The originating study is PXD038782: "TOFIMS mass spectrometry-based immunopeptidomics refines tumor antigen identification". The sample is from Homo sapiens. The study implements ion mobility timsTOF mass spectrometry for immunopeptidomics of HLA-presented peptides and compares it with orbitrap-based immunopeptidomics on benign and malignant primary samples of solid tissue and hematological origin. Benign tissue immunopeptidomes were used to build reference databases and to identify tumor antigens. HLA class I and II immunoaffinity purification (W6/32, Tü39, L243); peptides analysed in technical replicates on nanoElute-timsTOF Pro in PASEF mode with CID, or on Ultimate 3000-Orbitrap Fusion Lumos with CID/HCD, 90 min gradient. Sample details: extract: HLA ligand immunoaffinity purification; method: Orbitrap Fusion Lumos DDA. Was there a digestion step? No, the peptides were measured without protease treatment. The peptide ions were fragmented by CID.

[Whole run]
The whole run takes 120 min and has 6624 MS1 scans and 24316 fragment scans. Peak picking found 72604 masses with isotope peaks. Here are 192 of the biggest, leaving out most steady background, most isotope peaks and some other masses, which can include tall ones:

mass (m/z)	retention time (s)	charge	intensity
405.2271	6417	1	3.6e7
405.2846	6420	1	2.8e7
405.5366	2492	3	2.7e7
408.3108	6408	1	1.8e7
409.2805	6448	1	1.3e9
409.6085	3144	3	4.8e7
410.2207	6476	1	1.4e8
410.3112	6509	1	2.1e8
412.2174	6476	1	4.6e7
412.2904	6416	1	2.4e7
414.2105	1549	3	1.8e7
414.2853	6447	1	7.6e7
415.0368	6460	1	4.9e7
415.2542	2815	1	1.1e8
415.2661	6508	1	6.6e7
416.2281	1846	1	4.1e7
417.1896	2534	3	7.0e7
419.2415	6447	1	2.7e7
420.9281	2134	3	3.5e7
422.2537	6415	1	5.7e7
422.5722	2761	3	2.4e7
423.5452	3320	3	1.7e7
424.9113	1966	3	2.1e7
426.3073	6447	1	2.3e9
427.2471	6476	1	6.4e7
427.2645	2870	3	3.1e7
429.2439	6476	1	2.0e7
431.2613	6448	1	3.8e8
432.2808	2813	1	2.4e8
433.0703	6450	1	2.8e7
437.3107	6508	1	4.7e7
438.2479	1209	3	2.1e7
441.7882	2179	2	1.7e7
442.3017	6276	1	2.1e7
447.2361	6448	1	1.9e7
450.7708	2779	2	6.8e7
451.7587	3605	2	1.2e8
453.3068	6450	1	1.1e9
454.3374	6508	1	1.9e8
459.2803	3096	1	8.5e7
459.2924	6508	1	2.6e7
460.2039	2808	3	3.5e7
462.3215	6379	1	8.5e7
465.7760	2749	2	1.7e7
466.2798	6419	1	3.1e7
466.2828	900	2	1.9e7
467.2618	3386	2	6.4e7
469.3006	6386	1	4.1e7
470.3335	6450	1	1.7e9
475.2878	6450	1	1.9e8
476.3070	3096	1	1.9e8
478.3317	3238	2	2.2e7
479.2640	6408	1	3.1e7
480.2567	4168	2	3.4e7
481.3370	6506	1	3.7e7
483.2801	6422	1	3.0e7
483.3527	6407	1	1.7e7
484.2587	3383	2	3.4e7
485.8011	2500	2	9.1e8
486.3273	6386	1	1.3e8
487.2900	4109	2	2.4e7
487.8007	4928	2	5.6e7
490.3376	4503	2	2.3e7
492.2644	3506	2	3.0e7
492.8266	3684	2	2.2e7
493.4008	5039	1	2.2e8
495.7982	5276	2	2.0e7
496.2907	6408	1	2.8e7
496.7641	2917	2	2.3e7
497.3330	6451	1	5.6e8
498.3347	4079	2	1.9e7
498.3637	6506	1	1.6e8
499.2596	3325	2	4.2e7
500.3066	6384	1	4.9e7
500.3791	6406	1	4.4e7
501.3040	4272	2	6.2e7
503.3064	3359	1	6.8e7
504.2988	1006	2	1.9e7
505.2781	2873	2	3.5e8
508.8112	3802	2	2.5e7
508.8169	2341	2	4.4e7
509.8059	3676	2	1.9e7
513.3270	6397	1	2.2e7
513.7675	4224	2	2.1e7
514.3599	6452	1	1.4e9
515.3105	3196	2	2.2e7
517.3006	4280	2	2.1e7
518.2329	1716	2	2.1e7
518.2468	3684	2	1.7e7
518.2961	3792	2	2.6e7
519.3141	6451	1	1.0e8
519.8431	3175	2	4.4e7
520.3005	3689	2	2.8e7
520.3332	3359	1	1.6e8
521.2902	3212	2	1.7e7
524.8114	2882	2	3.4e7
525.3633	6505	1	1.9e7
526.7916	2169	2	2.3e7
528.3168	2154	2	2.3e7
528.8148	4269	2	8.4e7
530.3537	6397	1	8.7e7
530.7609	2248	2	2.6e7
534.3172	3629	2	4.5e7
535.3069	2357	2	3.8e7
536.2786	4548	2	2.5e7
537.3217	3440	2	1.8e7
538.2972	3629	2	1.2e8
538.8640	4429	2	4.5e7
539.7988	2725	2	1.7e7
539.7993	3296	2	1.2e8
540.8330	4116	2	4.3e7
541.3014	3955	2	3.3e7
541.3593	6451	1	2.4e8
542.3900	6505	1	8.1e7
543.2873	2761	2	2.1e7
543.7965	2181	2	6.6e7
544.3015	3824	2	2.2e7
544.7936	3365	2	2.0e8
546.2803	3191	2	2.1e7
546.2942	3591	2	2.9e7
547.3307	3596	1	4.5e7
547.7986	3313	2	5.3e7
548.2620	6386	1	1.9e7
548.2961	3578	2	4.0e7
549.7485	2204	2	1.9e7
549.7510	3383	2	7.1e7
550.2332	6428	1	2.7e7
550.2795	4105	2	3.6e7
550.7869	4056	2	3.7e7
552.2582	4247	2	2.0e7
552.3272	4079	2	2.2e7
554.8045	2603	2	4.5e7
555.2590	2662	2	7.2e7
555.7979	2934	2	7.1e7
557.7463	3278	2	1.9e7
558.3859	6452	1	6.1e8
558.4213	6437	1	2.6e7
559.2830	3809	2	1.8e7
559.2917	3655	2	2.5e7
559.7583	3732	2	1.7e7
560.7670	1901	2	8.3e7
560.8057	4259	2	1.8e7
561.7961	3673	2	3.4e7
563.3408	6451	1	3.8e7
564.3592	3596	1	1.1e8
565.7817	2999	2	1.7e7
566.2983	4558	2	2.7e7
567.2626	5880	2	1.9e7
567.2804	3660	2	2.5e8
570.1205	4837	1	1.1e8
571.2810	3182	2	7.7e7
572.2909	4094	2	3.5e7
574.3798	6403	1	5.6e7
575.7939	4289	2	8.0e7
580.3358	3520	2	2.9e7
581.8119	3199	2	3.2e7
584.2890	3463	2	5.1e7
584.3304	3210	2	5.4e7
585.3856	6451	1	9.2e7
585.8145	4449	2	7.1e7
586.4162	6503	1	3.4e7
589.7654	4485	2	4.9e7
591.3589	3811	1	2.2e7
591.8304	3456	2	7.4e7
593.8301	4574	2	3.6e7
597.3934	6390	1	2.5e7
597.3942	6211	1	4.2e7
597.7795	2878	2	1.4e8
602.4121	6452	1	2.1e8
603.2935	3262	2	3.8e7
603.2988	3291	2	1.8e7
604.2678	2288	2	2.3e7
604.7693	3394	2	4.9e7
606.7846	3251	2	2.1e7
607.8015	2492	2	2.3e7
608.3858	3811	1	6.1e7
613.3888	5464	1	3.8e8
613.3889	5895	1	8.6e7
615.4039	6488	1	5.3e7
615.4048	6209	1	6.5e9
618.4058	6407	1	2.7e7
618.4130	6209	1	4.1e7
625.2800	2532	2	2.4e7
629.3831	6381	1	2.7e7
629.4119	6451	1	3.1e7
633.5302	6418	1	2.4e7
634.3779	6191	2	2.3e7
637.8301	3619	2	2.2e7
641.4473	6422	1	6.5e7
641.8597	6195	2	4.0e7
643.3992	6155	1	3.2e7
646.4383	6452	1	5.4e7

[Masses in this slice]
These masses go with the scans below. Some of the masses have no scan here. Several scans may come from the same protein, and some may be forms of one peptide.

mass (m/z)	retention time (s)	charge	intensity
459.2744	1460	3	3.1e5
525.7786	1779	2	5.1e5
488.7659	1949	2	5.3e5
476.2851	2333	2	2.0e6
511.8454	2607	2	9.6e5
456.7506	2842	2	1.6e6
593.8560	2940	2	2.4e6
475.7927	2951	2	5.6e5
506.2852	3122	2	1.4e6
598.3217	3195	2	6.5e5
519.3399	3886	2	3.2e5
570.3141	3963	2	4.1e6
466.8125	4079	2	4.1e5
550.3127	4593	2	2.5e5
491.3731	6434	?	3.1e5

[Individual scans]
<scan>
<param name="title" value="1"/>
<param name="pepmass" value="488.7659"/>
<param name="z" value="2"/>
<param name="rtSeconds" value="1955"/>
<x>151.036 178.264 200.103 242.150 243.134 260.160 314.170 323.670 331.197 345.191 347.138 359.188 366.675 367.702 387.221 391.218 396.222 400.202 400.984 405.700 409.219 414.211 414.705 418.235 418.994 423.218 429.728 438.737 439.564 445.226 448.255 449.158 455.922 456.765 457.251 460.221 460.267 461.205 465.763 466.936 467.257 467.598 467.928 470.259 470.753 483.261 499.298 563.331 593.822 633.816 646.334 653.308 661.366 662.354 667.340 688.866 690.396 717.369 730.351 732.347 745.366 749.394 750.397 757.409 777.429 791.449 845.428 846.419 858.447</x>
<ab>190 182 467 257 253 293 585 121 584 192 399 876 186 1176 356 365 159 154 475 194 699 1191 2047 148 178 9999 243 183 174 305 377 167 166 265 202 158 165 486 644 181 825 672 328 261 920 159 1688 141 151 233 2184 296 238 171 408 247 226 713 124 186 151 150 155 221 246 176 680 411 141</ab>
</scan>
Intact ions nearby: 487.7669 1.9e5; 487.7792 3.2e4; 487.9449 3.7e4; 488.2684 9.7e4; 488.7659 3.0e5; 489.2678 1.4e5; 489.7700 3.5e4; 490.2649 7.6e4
Candidates, best first: {"SARAIM(+15.99)AQL": "99%"}
Source protein: Catenin alpha-1 (CTNNA1, P35221) (or a close relative)
Marked peaks: 200.103 = AQ internal, 242.150 = y2-H2O, 243.134 = y2-NH3, 260.160 = y2, 314.170 = y3-NH3, 323.670 = b6(2+), 331.197 = y3, 347.138 = M(+15.99)AQ internal, 359.188 = b7(2+), 414.211 = b8-H2O(2+), 414.705 = b8-NH3(2+), 423.218 = b8(2+), 456.765 = p-CH4SO(2+), 460.221 = y4-H2O, 461.205 = y4-NH3, 499.298 = b5, 646.334 = b6, 662.354 = y6, 717.369 = b7, 845.428 = b8

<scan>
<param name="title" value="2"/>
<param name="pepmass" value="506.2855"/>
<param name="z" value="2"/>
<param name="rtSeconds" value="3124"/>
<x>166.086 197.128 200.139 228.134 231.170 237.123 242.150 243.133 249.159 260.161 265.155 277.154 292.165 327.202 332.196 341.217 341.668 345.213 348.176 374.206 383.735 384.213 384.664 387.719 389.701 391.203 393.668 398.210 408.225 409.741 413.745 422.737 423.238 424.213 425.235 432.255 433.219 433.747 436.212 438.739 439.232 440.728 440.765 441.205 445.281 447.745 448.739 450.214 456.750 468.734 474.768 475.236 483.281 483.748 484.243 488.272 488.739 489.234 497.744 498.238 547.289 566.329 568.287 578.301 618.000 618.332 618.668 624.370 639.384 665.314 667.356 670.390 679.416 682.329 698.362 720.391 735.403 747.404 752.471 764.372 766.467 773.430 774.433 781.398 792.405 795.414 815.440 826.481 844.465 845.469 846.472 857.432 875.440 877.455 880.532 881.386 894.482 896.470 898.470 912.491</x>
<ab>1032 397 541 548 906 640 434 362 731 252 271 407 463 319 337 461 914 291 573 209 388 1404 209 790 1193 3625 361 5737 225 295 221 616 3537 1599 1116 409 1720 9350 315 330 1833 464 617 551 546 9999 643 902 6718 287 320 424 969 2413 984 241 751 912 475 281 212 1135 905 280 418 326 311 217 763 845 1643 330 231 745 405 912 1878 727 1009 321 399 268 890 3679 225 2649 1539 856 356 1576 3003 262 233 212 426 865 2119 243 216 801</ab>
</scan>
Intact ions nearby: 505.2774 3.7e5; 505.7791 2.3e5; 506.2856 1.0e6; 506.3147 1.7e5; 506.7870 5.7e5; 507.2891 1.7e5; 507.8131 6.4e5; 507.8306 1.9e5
Candidates, best first: {"VPFSHVNIV": "99%"}
Source protein: ER membrane protein complex subunit 1 (EMC1, Q8N766)
Marked peaks: 197.128 = b2, 231.170 = y2, 327.202 = y3-H2O, 345.213 = y3, 391.203 = b7(2+), 408.225 = y7(2+), 438.739 = b8-H2O(2+), 439.232 = b8-NH3(2+), 447.745 = b8(2+), 456.750 = y8(2+), 568.287 = b5, 667.356 = b6, 682.329 = PFSHVN internal, 764.372 = b7-NH3, 781.398 = b7, 815.440 = y7, 877.455 = b8-NH3, 894.482 = b8, 912.491 = y8

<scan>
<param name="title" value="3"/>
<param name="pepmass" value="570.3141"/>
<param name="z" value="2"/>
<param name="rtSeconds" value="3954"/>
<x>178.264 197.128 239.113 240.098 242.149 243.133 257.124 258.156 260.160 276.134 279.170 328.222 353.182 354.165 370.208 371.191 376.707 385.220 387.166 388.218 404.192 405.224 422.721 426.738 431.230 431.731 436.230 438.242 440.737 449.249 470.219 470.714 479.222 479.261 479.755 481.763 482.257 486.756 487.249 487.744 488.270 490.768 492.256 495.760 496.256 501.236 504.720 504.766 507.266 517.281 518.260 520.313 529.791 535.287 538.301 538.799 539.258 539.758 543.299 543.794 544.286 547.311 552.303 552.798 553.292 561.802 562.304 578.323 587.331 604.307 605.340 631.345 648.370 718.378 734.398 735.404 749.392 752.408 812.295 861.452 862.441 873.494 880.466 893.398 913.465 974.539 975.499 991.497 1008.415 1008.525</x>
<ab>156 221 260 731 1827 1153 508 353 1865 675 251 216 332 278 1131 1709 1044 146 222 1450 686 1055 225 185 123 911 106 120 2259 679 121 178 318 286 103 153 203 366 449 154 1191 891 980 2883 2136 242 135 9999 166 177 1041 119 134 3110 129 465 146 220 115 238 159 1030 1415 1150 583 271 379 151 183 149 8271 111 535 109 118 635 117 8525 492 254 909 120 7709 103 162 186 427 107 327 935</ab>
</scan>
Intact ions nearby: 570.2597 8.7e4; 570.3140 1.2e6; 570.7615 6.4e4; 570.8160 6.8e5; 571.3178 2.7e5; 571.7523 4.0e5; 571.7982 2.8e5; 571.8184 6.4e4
Candidates, best first: {"RTFSLFQQL": "99%"}
Source protein: Signal transducer and activator of transcription 1-alpha/beta (STAT1, P42224)
Marked peaks: 242.149 = y2-H2O, 243.133 = y2-NH3, 257.124 = QQ internal, 258.156 = b2, 260.160 = y2, 276.134 = FQ internal, 370.208 = y3-H2O, 371.191 = y3-NH3, 376.707 = b6(2+), 388.218 = y3, 404.192 = FQQ internal, 405.224 = b3, 431.731 = b7-H2O(2+), 440.737 = b7(2+), 492.256 = b4, 495.760 = b8-H2O(2+), 496.256 = b8-NH3(2+), 504.766 = b8(2+), 518.260 = y4-NH3, 535.287 = y4, 561.802 = p-NH3(2+), 562.304 = p-NH3(2+)+i, 587.331 = b5-H2O, 605.340 = b5, 631.345 = y5-NH3, 648.370 = y5, 718.378 = y6-NH3, 734.398 = b6-H2O, 735.404 = y6, 752.408 = b6, 880.466 = b7, 991.497 = b8-NH3, 1008.525 = b8

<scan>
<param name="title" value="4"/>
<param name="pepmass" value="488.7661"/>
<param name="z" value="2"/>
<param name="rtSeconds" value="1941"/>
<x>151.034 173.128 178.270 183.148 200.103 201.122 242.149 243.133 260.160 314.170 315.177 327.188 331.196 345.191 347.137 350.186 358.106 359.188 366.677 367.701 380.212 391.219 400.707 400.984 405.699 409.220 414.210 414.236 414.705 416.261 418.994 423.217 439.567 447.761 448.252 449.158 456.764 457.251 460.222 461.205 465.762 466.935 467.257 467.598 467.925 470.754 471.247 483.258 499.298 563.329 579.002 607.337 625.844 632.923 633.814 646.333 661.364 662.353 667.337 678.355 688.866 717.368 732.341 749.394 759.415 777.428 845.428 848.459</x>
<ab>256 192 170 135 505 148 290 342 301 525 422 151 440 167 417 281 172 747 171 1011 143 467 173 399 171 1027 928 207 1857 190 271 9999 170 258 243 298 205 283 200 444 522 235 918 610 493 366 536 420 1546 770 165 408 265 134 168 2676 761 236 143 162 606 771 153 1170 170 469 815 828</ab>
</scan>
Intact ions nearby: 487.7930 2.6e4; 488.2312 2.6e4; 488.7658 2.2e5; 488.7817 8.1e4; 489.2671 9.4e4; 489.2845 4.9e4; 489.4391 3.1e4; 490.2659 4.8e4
Same precursor as scan 1 and at about the same time. The peaks in common include scan 1's b6, b7, b7(2+), b8, b8(2+), y2, y3 and y6.
Candidates, best first: {"SARAIM(+15.99)AQL": "99%"}
Source protein: Catenin alpha-1 (CTNNA1, P35221) (or a close relative)
Marked peaks: 200.103 = AQ internal, 242.149 = y2-H2O, 243.133 = y2-NH3, 260.160 = y2, 314.170 = y3-NH3, 315.177 = b3, 331.196 = y3, 347.137 = M(+15.99)AQ internal, 350.186 = b7-H2O(2+), 359.188 = b7(2+), 414.210 = b8-H2O(2+), 414.236 = y4-CH4SO, 414.705 = b8-NH3(2+), 423.217 = b8(2+), 456.764 = p-CH4SO(2+), 460.222 = y4-H2O, 461.205 = y4-NH3, 499.298 = b5, 646.333 = b6, 662.353 = y6, 717.368 = b7, 845.428 = b8

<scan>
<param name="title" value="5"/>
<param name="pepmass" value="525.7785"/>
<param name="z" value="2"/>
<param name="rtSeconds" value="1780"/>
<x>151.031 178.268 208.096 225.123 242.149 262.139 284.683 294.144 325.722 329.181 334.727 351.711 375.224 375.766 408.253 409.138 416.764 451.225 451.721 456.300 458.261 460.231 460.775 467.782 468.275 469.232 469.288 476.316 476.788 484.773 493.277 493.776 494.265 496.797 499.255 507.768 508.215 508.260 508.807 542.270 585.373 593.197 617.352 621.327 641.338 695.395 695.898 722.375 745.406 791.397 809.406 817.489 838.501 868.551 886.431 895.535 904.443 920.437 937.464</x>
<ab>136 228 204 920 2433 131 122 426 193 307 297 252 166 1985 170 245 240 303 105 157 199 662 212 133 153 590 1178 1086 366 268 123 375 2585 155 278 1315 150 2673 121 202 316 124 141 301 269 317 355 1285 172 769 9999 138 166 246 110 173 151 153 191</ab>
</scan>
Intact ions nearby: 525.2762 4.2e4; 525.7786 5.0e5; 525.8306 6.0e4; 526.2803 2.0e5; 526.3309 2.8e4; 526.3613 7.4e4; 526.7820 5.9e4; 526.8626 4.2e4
Candidates, best first: {"IQSTVM(+15.99)LDK": "99%"}
Source protein: Signal transducer and activator of transcription 1-alpha/beta (STAT1, P42224)
Marked peaks: 225.123 = b2-NH3, 242.149 = b2, 262.139 = y2, 329.181 = b3, 375.224 = y3, 458.261 = y4-CH4SO, 460.231 = y8-H2O(2+), 469.232 = y8(2+), 493.776 = p-CH4SO(2+), 621.327 = y5, 722.375 = y6, 745.406 = y7-CH4SO, 791.397 = y7-H2O, 809.406 = y7, 886.431 = b8-H2O, 904.443 = b8, 920.437 = y8-NH3, 937.464 = y8

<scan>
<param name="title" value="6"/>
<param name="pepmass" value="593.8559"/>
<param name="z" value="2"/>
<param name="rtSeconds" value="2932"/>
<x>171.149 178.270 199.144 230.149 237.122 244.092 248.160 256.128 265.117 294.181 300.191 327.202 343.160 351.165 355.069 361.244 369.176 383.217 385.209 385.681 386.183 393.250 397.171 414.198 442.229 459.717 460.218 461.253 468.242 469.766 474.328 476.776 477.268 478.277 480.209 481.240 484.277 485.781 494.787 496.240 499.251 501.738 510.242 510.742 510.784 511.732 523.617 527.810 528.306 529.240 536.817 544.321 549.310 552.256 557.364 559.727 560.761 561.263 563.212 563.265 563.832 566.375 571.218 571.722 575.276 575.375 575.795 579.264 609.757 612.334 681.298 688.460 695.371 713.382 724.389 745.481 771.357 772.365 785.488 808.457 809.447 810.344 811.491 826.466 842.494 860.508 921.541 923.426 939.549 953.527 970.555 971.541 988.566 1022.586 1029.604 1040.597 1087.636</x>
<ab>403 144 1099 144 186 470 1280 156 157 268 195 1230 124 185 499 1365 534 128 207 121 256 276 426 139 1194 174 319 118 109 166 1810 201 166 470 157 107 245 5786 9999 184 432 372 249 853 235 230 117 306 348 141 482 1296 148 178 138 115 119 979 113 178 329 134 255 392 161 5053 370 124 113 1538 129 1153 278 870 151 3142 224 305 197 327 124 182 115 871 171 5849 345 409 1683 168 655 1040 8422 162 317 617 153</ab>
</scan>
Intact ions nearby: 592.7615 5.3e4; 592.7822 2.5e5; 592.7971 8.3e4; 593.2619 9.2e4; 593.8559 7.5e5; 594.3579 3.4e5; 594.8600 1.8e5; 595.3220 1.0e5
Candidates, best first: {"VVQDGITLITK": "99%"}
Source protein: X-ray repair cross-complementing protein 5 (XRCC5, P13010)
Marked peaks: 171.149 = a2, 199.144 = b2, 230.149 = y2-H2O, 244.092 = QD internal, 248.160 = y2, 327.202 = b3, 343.160 = VQD internal, 361.244 = y3, 414.198 = QDGI internal, 442.229 = b4, 474.328 = y4, 481.240 = b5-H2O, 485.781 = y9-H2O(2+), 494.787 = y9(2+), 499.251 = b5, 544.321 = y10(2+), 557.364 = y5-H2O, 575.375 = y5, 612.334 = b6, 688.460 = y6, 695.371 = b7-H2O, 713.382 = b7, 745.481 = y7, 808.457 = b8-H2O, 809.447 = b8-NH3, 826.466 = b8, 842.494 = y8-H2O, 860.508 = y8, 921.541 = b9-H2O, 939.549 = b9, 970.555 = y9-H2O, 971.541 = y9-NH3, 988.566 = y9, 1022.586 = b10-H2O, 1040.597 = b10, 1087.636 = y10

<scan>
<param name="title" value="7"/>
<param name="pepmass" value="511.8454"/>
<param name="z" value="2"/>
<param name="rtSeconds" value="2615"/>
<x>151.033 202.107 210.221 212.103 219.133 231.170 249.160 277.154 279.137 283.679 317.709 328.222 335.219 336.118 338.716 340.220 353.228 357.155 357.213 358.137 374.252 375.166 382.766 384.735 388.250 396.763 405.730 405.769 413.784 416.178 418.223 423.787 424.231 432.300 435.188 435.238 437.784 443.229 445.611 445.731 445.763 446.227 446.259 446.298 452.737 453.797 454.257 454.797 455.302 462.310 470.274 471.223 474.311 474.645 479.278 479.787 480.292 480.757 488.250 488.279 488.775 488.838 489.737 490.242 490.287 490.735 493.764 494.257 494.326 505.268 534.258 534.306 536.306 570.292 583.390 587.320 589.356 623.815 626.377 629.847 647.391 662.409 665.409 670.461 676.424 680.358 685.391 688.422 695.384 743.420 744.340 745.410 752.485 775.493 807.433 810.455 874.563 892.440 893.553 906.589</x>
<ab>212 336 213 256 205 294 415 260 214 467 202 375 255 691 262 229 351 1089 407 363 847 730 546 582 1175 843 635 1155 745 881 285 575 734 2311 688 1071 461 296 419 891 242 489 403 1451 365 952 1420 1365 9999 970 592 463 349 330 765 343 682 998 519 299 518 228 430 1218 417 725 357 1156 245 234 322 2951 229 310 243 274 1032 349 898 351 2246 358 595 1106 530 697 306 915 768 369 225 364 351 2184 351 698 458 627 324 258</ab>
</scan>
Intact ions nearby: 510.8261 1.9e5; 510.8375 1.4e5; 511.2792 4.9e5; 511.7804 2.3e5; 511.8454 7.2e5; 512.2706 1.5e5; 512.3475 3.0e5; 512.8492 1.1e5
Candidates, best first: {"VPRGRLLVL": "99%"}
Source protein: Alpha-N-acetylglucosaminidase (NAGLU, P54802)
Marked peaks: 231.170 = y2, 283.679 = b5(2+), 335.219 = b3-H2O, 340.220 = b6(2+), 353.228 = b3, 388.250 = b7-NH3(2+), 396.763 = b7(2+), 413.784 = y7(2+), 437.784 = b8-NH3(2+), 446.298 = b8(2+), 453.797 = y8-NH3(2+), 462.310 = y8(2+), 662.409 = b6-NH3, 670.461 = y6, 775.493 = b7-NH3, 874.563 = b8-NH3, 906.589 = y8-NH3
Likely also present: NPYIVRM(+15.99)I, charge 2, m/z 511.28; its peaks: 212.103 = b2, 279.137 = y2, 375.166 = b3, 435.238 = y3, 488.250 = b4, 534.306 = y4, 587.320 = b5, 647.391 = y5, 743.420 = b6, 810.455 = y6

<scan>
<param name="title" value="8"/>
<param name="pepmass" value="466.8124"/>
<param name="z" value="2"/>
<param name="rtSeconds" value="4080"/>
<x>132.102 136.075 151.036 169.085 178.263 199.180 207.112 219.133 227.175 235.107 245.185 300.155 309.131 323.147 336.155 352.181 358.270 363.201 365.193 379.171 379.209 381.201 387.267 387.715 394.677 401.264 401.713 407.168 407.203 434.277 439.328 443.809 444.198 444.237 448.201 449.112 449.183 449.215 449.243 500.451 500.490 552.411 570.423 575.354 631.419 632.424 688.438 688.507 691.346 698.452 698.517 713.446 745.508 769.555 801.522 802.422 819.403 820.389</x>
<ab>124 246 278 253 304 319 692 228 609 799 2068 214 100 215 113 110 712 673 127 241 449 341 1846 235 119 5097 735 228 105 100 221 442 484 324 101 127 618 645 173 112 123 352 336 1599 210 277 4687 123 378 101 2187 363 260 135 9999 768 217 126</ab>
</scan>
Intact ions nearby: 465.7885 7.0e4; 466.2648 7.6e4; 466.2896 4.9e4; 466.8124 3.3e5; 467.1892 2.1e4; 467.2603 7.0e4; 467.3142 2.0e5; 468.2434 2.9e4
Candidates, best first: {"YAKVLLLI": "99%"}
Source protein: ER membrane protein complex subunit 1 (EMC1, Q8N766)
Marked peaks: 132.102 = y1, 136.075 = immonium Y, 207.112 = a2, 227.175 = y2-H2O, 235.107 = b2, 245.185 = y2, 358.270 = y3, 363.201 = b3, 401.264 = b7(2+), 439.328 = VLLL internal, 570.423 = y5, 575.354 = b5, 688.438 = b6, 698.517 = y6, 769.555 = y7, 801.522 = b7

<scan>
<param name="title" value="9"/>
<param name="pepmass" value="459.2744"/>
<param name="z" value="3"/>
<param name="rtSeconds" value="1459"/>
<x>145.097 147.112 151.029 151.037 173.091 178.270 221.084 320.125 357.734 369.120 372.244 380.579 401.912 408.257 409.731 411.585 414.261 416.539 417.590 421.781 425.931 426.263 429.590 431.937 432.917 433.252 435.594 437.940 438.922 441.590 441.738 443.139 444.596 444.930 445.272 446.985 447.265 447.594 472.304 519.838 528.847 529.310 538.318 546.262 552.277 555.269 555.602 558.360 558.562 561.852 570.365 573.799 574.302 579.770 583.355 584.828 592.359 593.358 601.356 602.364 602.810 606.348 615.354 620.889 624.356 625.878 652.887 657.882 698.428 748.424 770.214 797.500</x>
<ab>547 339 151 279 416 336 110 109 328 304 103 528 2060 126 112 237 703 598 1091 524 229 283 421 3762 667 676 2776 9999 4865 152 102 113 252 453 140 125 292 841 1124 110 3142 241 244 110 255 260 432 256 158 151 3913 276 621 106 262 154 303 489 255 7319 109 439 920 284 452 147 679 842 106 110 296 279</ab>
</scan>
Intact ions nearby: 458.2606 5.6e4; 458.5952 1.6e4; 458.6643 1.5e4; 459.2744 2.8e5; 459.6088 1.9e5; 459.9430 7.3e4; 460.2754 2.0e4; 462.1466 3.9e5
Candidates, best first: {"ATM(+15.99)ITKRLAQVK": "99%"}
Source protein: ER membrane protein complex subunit 1 (EMC1, Q8N766)
Marked peaks: 145.097 = a2, 147.112 = y1, 173.091 = b2, 320.125 = b3, 357.734 = y6(2+), 401.912 = y10(3+), 409.731 = b7(2+), 421.781 = y7(2+), 435.594 = y11(3+), 437.940 = p-CH4SO(3+), 445.272 = y4, 472.304 = y8(2+), 519.838 = y9-H2O(2+), 528.847 = y9(2+), 558.360 = y5, 570.365 = y10-CH4SO(2+), 593.358 = y10-H2O(2+), 602.364 = y10(2+), 606.348 = b11-H2O(2+), 615.354 = b11(2+), 620.889 = y11-CH4SO(2+), 652.887 = y11(2+)

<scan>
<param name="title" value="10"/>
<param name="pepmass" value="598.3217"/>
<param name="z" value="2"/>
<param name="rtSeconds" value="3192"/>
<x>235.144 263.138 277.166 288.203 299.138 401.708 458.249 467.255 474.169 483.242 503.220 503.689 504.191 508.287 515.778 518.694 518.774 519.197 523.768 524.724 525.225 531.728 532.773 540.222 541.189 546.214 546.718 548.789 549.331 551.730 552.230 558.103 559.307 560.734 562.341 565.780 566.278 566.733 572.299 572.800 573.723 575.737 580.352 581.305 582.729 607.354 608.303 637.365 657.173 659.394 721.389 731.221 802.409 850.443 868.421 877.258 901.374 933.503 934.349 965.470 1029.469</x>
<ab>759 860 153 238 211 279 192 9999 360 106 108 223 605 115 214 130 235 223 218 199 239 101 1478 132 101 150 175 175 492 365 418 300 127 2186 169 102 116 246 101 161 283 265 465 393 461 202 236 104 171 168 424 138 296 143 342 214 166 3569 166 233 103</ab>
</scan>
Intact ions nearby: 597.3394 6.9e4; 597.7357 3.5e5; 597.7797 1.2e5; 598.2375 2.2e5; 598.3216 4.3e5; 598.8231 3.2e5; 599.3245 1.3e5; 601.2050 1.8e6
Candidates, best first: {"VYPSKQFDVL": "99%"}
Source protein: ER membrane protein complex subunit 1 (EMC1, Q8N766)
Marked peaks: 235.144 = a2, 263.138 = b2, 458.249 = y8-H2O(2+), 467.255 = y8(2+), 483.242 = b8(2+), 523.768 = b9-H2O(2+), 532.773 = b9(2+), 548.789 = y9(2+), 850.443 = b7, 933.503 = y8, 965.470 = b8

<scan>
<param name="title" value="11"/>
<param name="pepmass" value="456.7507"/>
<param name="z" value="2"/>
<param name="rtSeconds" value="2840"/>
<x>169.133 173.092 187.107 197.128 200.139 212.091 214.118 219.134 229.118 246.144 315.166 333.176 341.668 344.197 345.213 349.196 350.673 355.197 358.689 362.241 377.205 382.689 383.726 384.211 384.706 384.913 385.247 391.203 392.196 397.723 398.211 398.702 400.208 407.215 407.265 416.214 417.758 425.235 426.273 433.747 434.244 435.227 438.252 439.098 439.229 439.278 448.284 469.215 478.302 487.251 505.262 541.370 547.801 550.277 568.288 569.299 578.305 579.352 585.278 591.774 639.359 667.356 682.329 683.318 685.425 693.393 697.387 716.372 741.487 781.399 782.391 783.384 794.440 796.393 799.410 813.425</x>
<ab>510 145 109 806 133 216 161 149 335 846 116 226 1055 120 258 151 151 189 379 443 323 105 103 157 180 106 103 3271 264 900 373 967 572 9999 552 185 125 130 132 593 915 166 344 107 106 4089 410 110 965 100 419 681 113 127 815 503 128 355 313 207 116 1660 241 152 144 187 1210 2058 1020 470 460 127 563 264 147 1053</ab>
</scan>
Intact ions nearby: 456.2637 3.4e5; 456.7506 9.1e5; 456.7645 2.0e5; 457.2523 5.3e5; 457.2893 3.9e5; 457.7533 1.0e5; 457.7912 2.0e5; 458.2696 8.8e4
Relative to scan 2, this peptide measures about 99.07 Da lighter. The peaks in common include scan 2's b2, b5, b6, b7 and b7(2+). Shifted by that mass, divided by the ion's charge: scan 2's y3 to 246.144 (y2 here), y7 to 716.372 (y6 here), y7(2+) to 358.689 (y6(2+) here), y8 to 813.425 (y7 here), y8(2+) to 407.215 (y7(2+) here).
Candidates, best first: {"VPFSHVNI": "99%"}
Source protein: ER membrane protein complex subunit 1 (EMC1, Q8N766)
Marked peaks: 169.133 = a2, 197.128 = b2, 214.118 = VN internal, 229.118 = y2-NH3, 246.144 = y2, 344.197 = b3, 345.213 = y3, 358.689 = y6(2+), 382.689 = b7-NH3(2+), 391.203 = b7(2+), 398.211 = y7-H2O(2+), 398.702 = y7-NH3(2+), 407.215 = y7(2+), 550.277 = b5-H2O, 568.288 = b5, 569.299 = y5, 639.359 = a6, 667.356 = b6, 682.329 = PFSHVN internal, 716.372 = y6, 781.399 = b7, 796.393 = y7-NH3, 813.425 = y7

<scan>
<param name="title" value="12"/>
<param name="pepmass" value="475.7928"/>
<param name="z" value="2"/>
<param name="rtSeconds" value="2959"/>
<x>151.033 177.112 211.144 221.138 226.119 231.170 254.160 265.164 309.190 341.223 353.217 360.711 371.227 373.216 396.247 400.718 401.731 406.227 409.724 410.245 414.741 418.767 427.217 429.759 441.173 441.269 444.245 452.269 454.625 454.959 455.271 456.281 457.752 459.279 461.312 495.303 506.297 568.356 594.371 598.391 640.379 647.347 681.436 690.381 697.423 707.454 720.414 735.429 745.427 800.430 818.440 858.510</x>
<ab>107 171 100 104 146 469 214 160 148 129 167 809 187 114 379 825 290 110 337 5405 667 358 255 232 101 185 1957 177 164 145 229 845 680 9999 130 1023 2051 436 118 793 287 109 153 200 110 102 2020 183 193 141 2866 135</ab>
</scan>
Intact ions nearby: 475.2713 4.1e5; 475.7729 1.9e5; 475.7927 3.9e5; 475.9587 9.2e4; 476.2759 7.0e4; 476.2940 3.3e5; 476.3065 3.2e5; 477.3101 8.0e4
Candidates, best first: {"RPQLPQVL": "90%"}
Source protein: ER membrane protein complex subunit 1 (EMC1, Q8N766) (or a close relative)
Marked peaks: 231.170 = y2, 254.160 = b2, 360.711 = b6(2+), 401.731 = b7-NH3(2+), 410.245 = b7(2+), 456.281 = y4, 495.303 = b4, 697.423 = y6, 720.414 = b6
Likely also present: LPPPTPSQI, charge 2, m/z 475.27; its peaks: 211.144 = b2, 444.245 = y4, 506.297 = b5, 690.381 = b7, 818.440 = b8

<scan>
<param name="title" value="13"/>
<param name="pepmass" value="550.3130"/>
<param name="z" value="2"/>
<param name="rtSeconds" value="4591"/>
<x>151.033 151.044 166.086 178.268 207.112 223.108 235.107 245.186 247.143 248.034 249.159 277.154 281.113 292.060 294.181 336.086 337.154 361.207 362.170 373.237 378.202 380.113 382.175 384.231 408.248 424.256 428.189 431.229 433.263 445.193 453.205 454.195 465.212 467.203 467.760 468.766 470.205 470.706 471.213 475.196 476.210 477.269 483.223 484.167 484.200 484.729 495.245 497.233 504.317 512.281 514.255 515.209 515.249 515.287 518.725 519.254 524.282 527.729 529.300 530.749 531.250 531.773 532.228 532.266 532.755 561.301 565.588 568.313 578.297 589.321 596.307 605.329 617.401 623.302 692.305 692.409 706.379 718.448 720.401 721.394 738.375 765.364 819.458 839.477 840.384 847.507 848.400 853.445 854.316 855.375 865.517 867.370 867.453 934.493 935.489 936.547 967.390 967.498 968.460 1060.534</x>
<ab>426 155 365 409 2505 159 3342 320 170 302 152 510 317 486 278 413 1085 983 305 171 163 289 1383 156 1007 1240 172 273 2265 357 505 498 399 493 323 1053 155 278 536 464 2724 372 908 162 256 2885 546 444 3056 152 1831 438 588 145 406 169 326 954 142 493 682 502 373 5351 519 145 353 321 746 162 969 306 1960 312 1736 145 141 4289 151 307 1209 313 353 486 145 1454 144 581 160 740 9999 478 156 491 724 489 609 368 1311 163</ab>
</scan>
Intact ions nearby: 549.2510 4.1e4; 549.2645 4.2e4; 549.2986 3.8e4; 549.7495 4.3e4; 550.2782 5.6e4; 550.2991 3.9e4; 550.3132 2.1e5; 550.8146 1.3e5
Candidates, best first: {"YAFTLPLFK": "99%"}
Source protein: GDP-Man:Man(3)GlcNAc(2)-PP-Dol alpha-1,2-mannosyltransferase (ALG11, Q2TAA5)
Marked peaks: 207.112 = a2, 235.107 = b2, 277.154 = y2-NH3, 294.181 = y2, 382.175 = b3, 424.256 = y7-H2O(2+), 433.263 = y7(2+), 465.212 = b4-H2O, 483.223 = b4, 504.317 = y4, 568.313 = a5, 578.297 = b5-H2O, 596.307 = b5, 617.401 = y5, 718.448 = y6, 847.507 = y7-H2O, 865.517 = y7, 936.547 = y8

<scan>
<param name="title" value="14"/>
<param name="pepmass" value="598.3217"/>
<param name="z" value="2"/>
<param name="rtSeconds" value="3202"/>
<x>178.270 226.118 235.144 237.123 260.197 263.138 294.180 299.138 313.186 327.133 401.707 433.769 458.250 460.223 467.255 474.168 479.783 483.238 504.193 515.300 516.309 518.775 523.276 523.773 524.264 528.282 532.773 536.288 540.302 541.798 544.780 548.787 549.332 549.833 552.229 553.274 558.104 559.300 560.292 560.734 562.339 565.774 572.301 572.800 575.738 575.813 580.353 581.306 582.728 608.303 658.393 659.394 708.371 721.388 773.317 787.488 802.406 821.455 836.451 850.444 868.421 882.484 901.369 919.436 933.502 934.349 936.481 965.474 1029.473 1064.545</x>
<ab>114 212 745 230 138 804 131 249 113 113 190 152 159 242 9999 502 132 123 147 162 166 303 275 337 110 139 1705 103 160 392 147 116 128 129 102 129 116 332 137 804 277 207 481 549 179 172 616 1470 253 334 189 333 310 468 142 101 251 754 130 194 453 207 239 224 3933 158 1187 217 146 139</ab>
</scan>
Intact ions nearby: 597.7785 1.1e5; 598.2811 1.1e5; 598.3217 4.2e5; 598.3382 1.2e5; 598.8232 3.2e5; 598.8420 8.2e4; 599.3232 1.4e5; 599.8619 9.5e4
The same precursor as scan 10 and at about the same time. Recurring here: that scan's b2, b7, b8, b8(2+), b9(2+), y8, y8(2+) and y9(2+).
Candidates, best first: {"VYPSKQFDVL": "99%"}
Source protein: ER membrane protein complex subunit 1 (EMC1, Q8N766)
Marked peaks: 235.144 = a2, 263.138 = b2, 313.186 = PSK internal, 458.250 = y8-H2O(2+), 467.255 = y8(2+), 483.238 = b8(2+), 523.773 = b9-H2O(2+), 524.264 = b9-NH3(2+), 532.773 = b9(2+), 548.787 = y9(2+), 836.451 = y7, 850.444 = b7, 933.502 = y8, 965.474 = b8, 1064.545 = b9

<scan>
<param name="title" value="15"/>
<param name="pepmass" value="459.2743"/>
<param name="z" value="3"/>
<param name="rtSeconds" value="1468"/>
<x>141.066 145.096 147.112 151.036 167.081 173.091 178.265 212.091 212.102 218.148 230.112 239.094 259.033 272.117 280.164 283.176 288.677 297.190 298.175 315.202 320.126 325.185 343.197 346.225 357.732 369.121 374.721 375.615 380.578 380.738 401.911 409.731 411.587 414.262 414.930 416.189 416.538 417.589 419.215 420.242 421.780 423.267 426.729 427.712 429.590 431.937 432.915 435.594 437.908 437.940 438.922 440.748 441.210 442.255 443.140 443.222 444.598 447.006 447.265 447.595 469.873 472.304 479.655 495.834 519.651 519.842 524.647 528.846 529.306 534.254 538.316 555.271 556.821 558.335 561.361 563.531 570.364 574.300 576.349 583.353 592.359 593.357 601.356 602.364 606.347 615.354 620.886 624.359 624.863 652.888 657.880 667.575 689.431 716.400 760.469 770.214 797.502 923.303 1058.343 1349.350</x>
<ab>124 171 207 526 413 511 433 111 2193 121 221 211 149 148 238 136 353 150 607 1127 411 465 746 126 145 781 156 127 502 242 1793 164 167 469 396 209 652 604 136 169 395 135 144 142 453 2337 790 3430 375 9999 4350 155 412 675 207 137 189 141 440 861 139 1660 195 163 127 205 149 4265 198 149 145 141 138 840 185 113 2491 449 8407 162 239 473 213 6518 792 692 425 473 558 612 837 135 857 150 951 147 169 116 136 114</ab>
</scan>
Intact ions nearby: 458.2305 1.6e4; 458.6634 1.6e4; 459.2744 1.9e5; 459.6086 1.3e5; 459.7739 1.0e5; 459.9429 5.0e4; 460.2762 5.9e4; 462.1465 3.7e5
Same precursor as scan 9 and at about the same time. The peaks in common include scan 9's y6(2+), y7(2+), y8(2+), y9(2+), y10(2+), y10(3+), y11(2+) and y11(3+).
Candidates, best first: {"ATM(+15.99)ITKRLAQVK": "99%"}
Source protein: ER membrane protein complex subunit 1 (EMC1, Q8N766)
Marked peaks: 145.096 = a2, 147.112 = y1, 173.091 = b2, 320.126 = b3, 357.732 = y6(2+), 401.911 = y10(3+), 409.731 = b7(2+), 421.780 = y7(2+), 435.594 = y11(3+), 437.940 = p-CH4SO(3+), 472.304 = y8(2+), 519.842 = y9-H2O(2+), 528.846 = y9(2+), 534.254 = b5, 570.364 = y10-CH4SO(2+), 593.357 = y10-H2O(2+), 602.364 = y10(2+), 606.347 = b11-H2O(2+), 615.354 = b11(2+), 620.886 = y11-CH4SO(2+), 652.888 = y11(2+)
Likely also present: GTALPGKFK, charge 2, m/z 459.77; its peaks: 230.112 = b3, 343.197 = b4, 576.349 = y5, 689.431 = y6, 760.469 = y7

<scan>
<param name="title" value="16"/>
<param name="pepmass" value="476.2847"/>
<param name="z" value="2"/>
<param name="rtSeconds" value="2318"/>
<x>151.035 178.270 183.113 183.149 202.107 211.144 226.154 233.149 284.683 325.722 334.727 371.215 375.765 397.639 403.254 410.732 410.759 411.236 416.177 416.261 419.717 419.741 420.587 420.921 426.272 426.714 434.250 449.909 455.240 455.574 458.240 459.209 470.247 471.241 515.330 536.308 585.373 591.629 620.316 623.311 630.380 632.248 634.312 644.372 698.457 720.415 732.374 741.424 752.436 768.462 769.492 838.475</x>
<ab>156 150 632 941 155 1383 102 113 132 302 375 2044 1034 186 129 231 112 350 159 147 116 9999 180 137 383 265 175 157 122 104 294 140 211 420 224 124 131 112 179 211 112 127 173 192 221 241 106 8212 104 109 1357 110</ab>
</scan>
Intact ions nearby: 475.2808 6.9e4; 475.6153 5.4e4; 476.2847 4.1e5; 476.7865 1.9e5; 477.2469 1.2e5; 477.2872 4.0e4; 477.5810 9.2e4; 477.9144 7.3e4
Candidates, best first: {"IPPEVQRI": "99%"}
Source protein: ER membrane protein complex subunit 1 (EMC1, Q8N766)
Marked peaks: 183.149 = a2, 211.144 = b2, 371.215 = y6(2+), 410.732 = b7(2+), 416.261 = y3, 419.741 = y7(2+), 515.330 = y4, 536.308 = b5, 644.372 = y5, 741.424 = y6, 838.475 = y7

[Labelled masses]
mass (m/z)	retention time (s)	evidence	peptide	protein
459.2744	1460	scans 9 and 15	ATM(+15.99)ITKRLAQVK	EMC1
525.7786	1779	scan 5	IQSTVM(+15.99)LDK	STAT1
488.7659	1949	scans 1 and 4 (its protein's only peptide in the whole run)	SARAIM(+15.99)AQL	CTNNA1 (or a close relative) (rests on one peptide)
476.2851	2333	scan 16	IPPEVQRI	EMC1
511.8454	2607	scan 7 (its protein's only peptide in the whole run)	VPRGRLLVL	NAGLU (rests on one peptide)
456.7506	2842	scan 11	VPFSHVNI	EMC1
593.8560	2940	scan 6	VVQDGITLITK	XRCC5
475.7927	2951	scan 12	RPQLPQVL	EMC1 (or a close relative)
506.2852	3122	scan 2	VPFSHVNIV	EMC1
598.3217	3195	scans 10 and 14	VYPSKQFDVL	EMC1
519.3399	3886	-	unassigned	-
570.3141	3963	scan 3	RTFSLFQQL	STAT1
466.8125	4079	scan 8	YAKVLLLI	EMC1
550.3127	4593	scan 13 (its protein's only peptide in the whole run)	YAFTLPLFK	ALG11 (rests on one peptide)
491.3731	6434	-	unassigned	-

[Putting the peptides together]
- Scans 2, 8, 9, 10, 11, 12, 14, 15 and 16: 7 peptides of ER membrane protein complex subunit 1 (EMC1, Q8N766). These scans cover residues 192-200, 636-643, 700-707, 827-834, 947-956 and 975-986 of its 993 residues. 1 of the peptides could also come from a close relative.
- Scans 3 and 5: 2 peptides of Signal transducer and activator of transcription 1-alpha/beta (STAT1, P42224). These scans cover residues 130-138 and 304-312 of its 750 residues.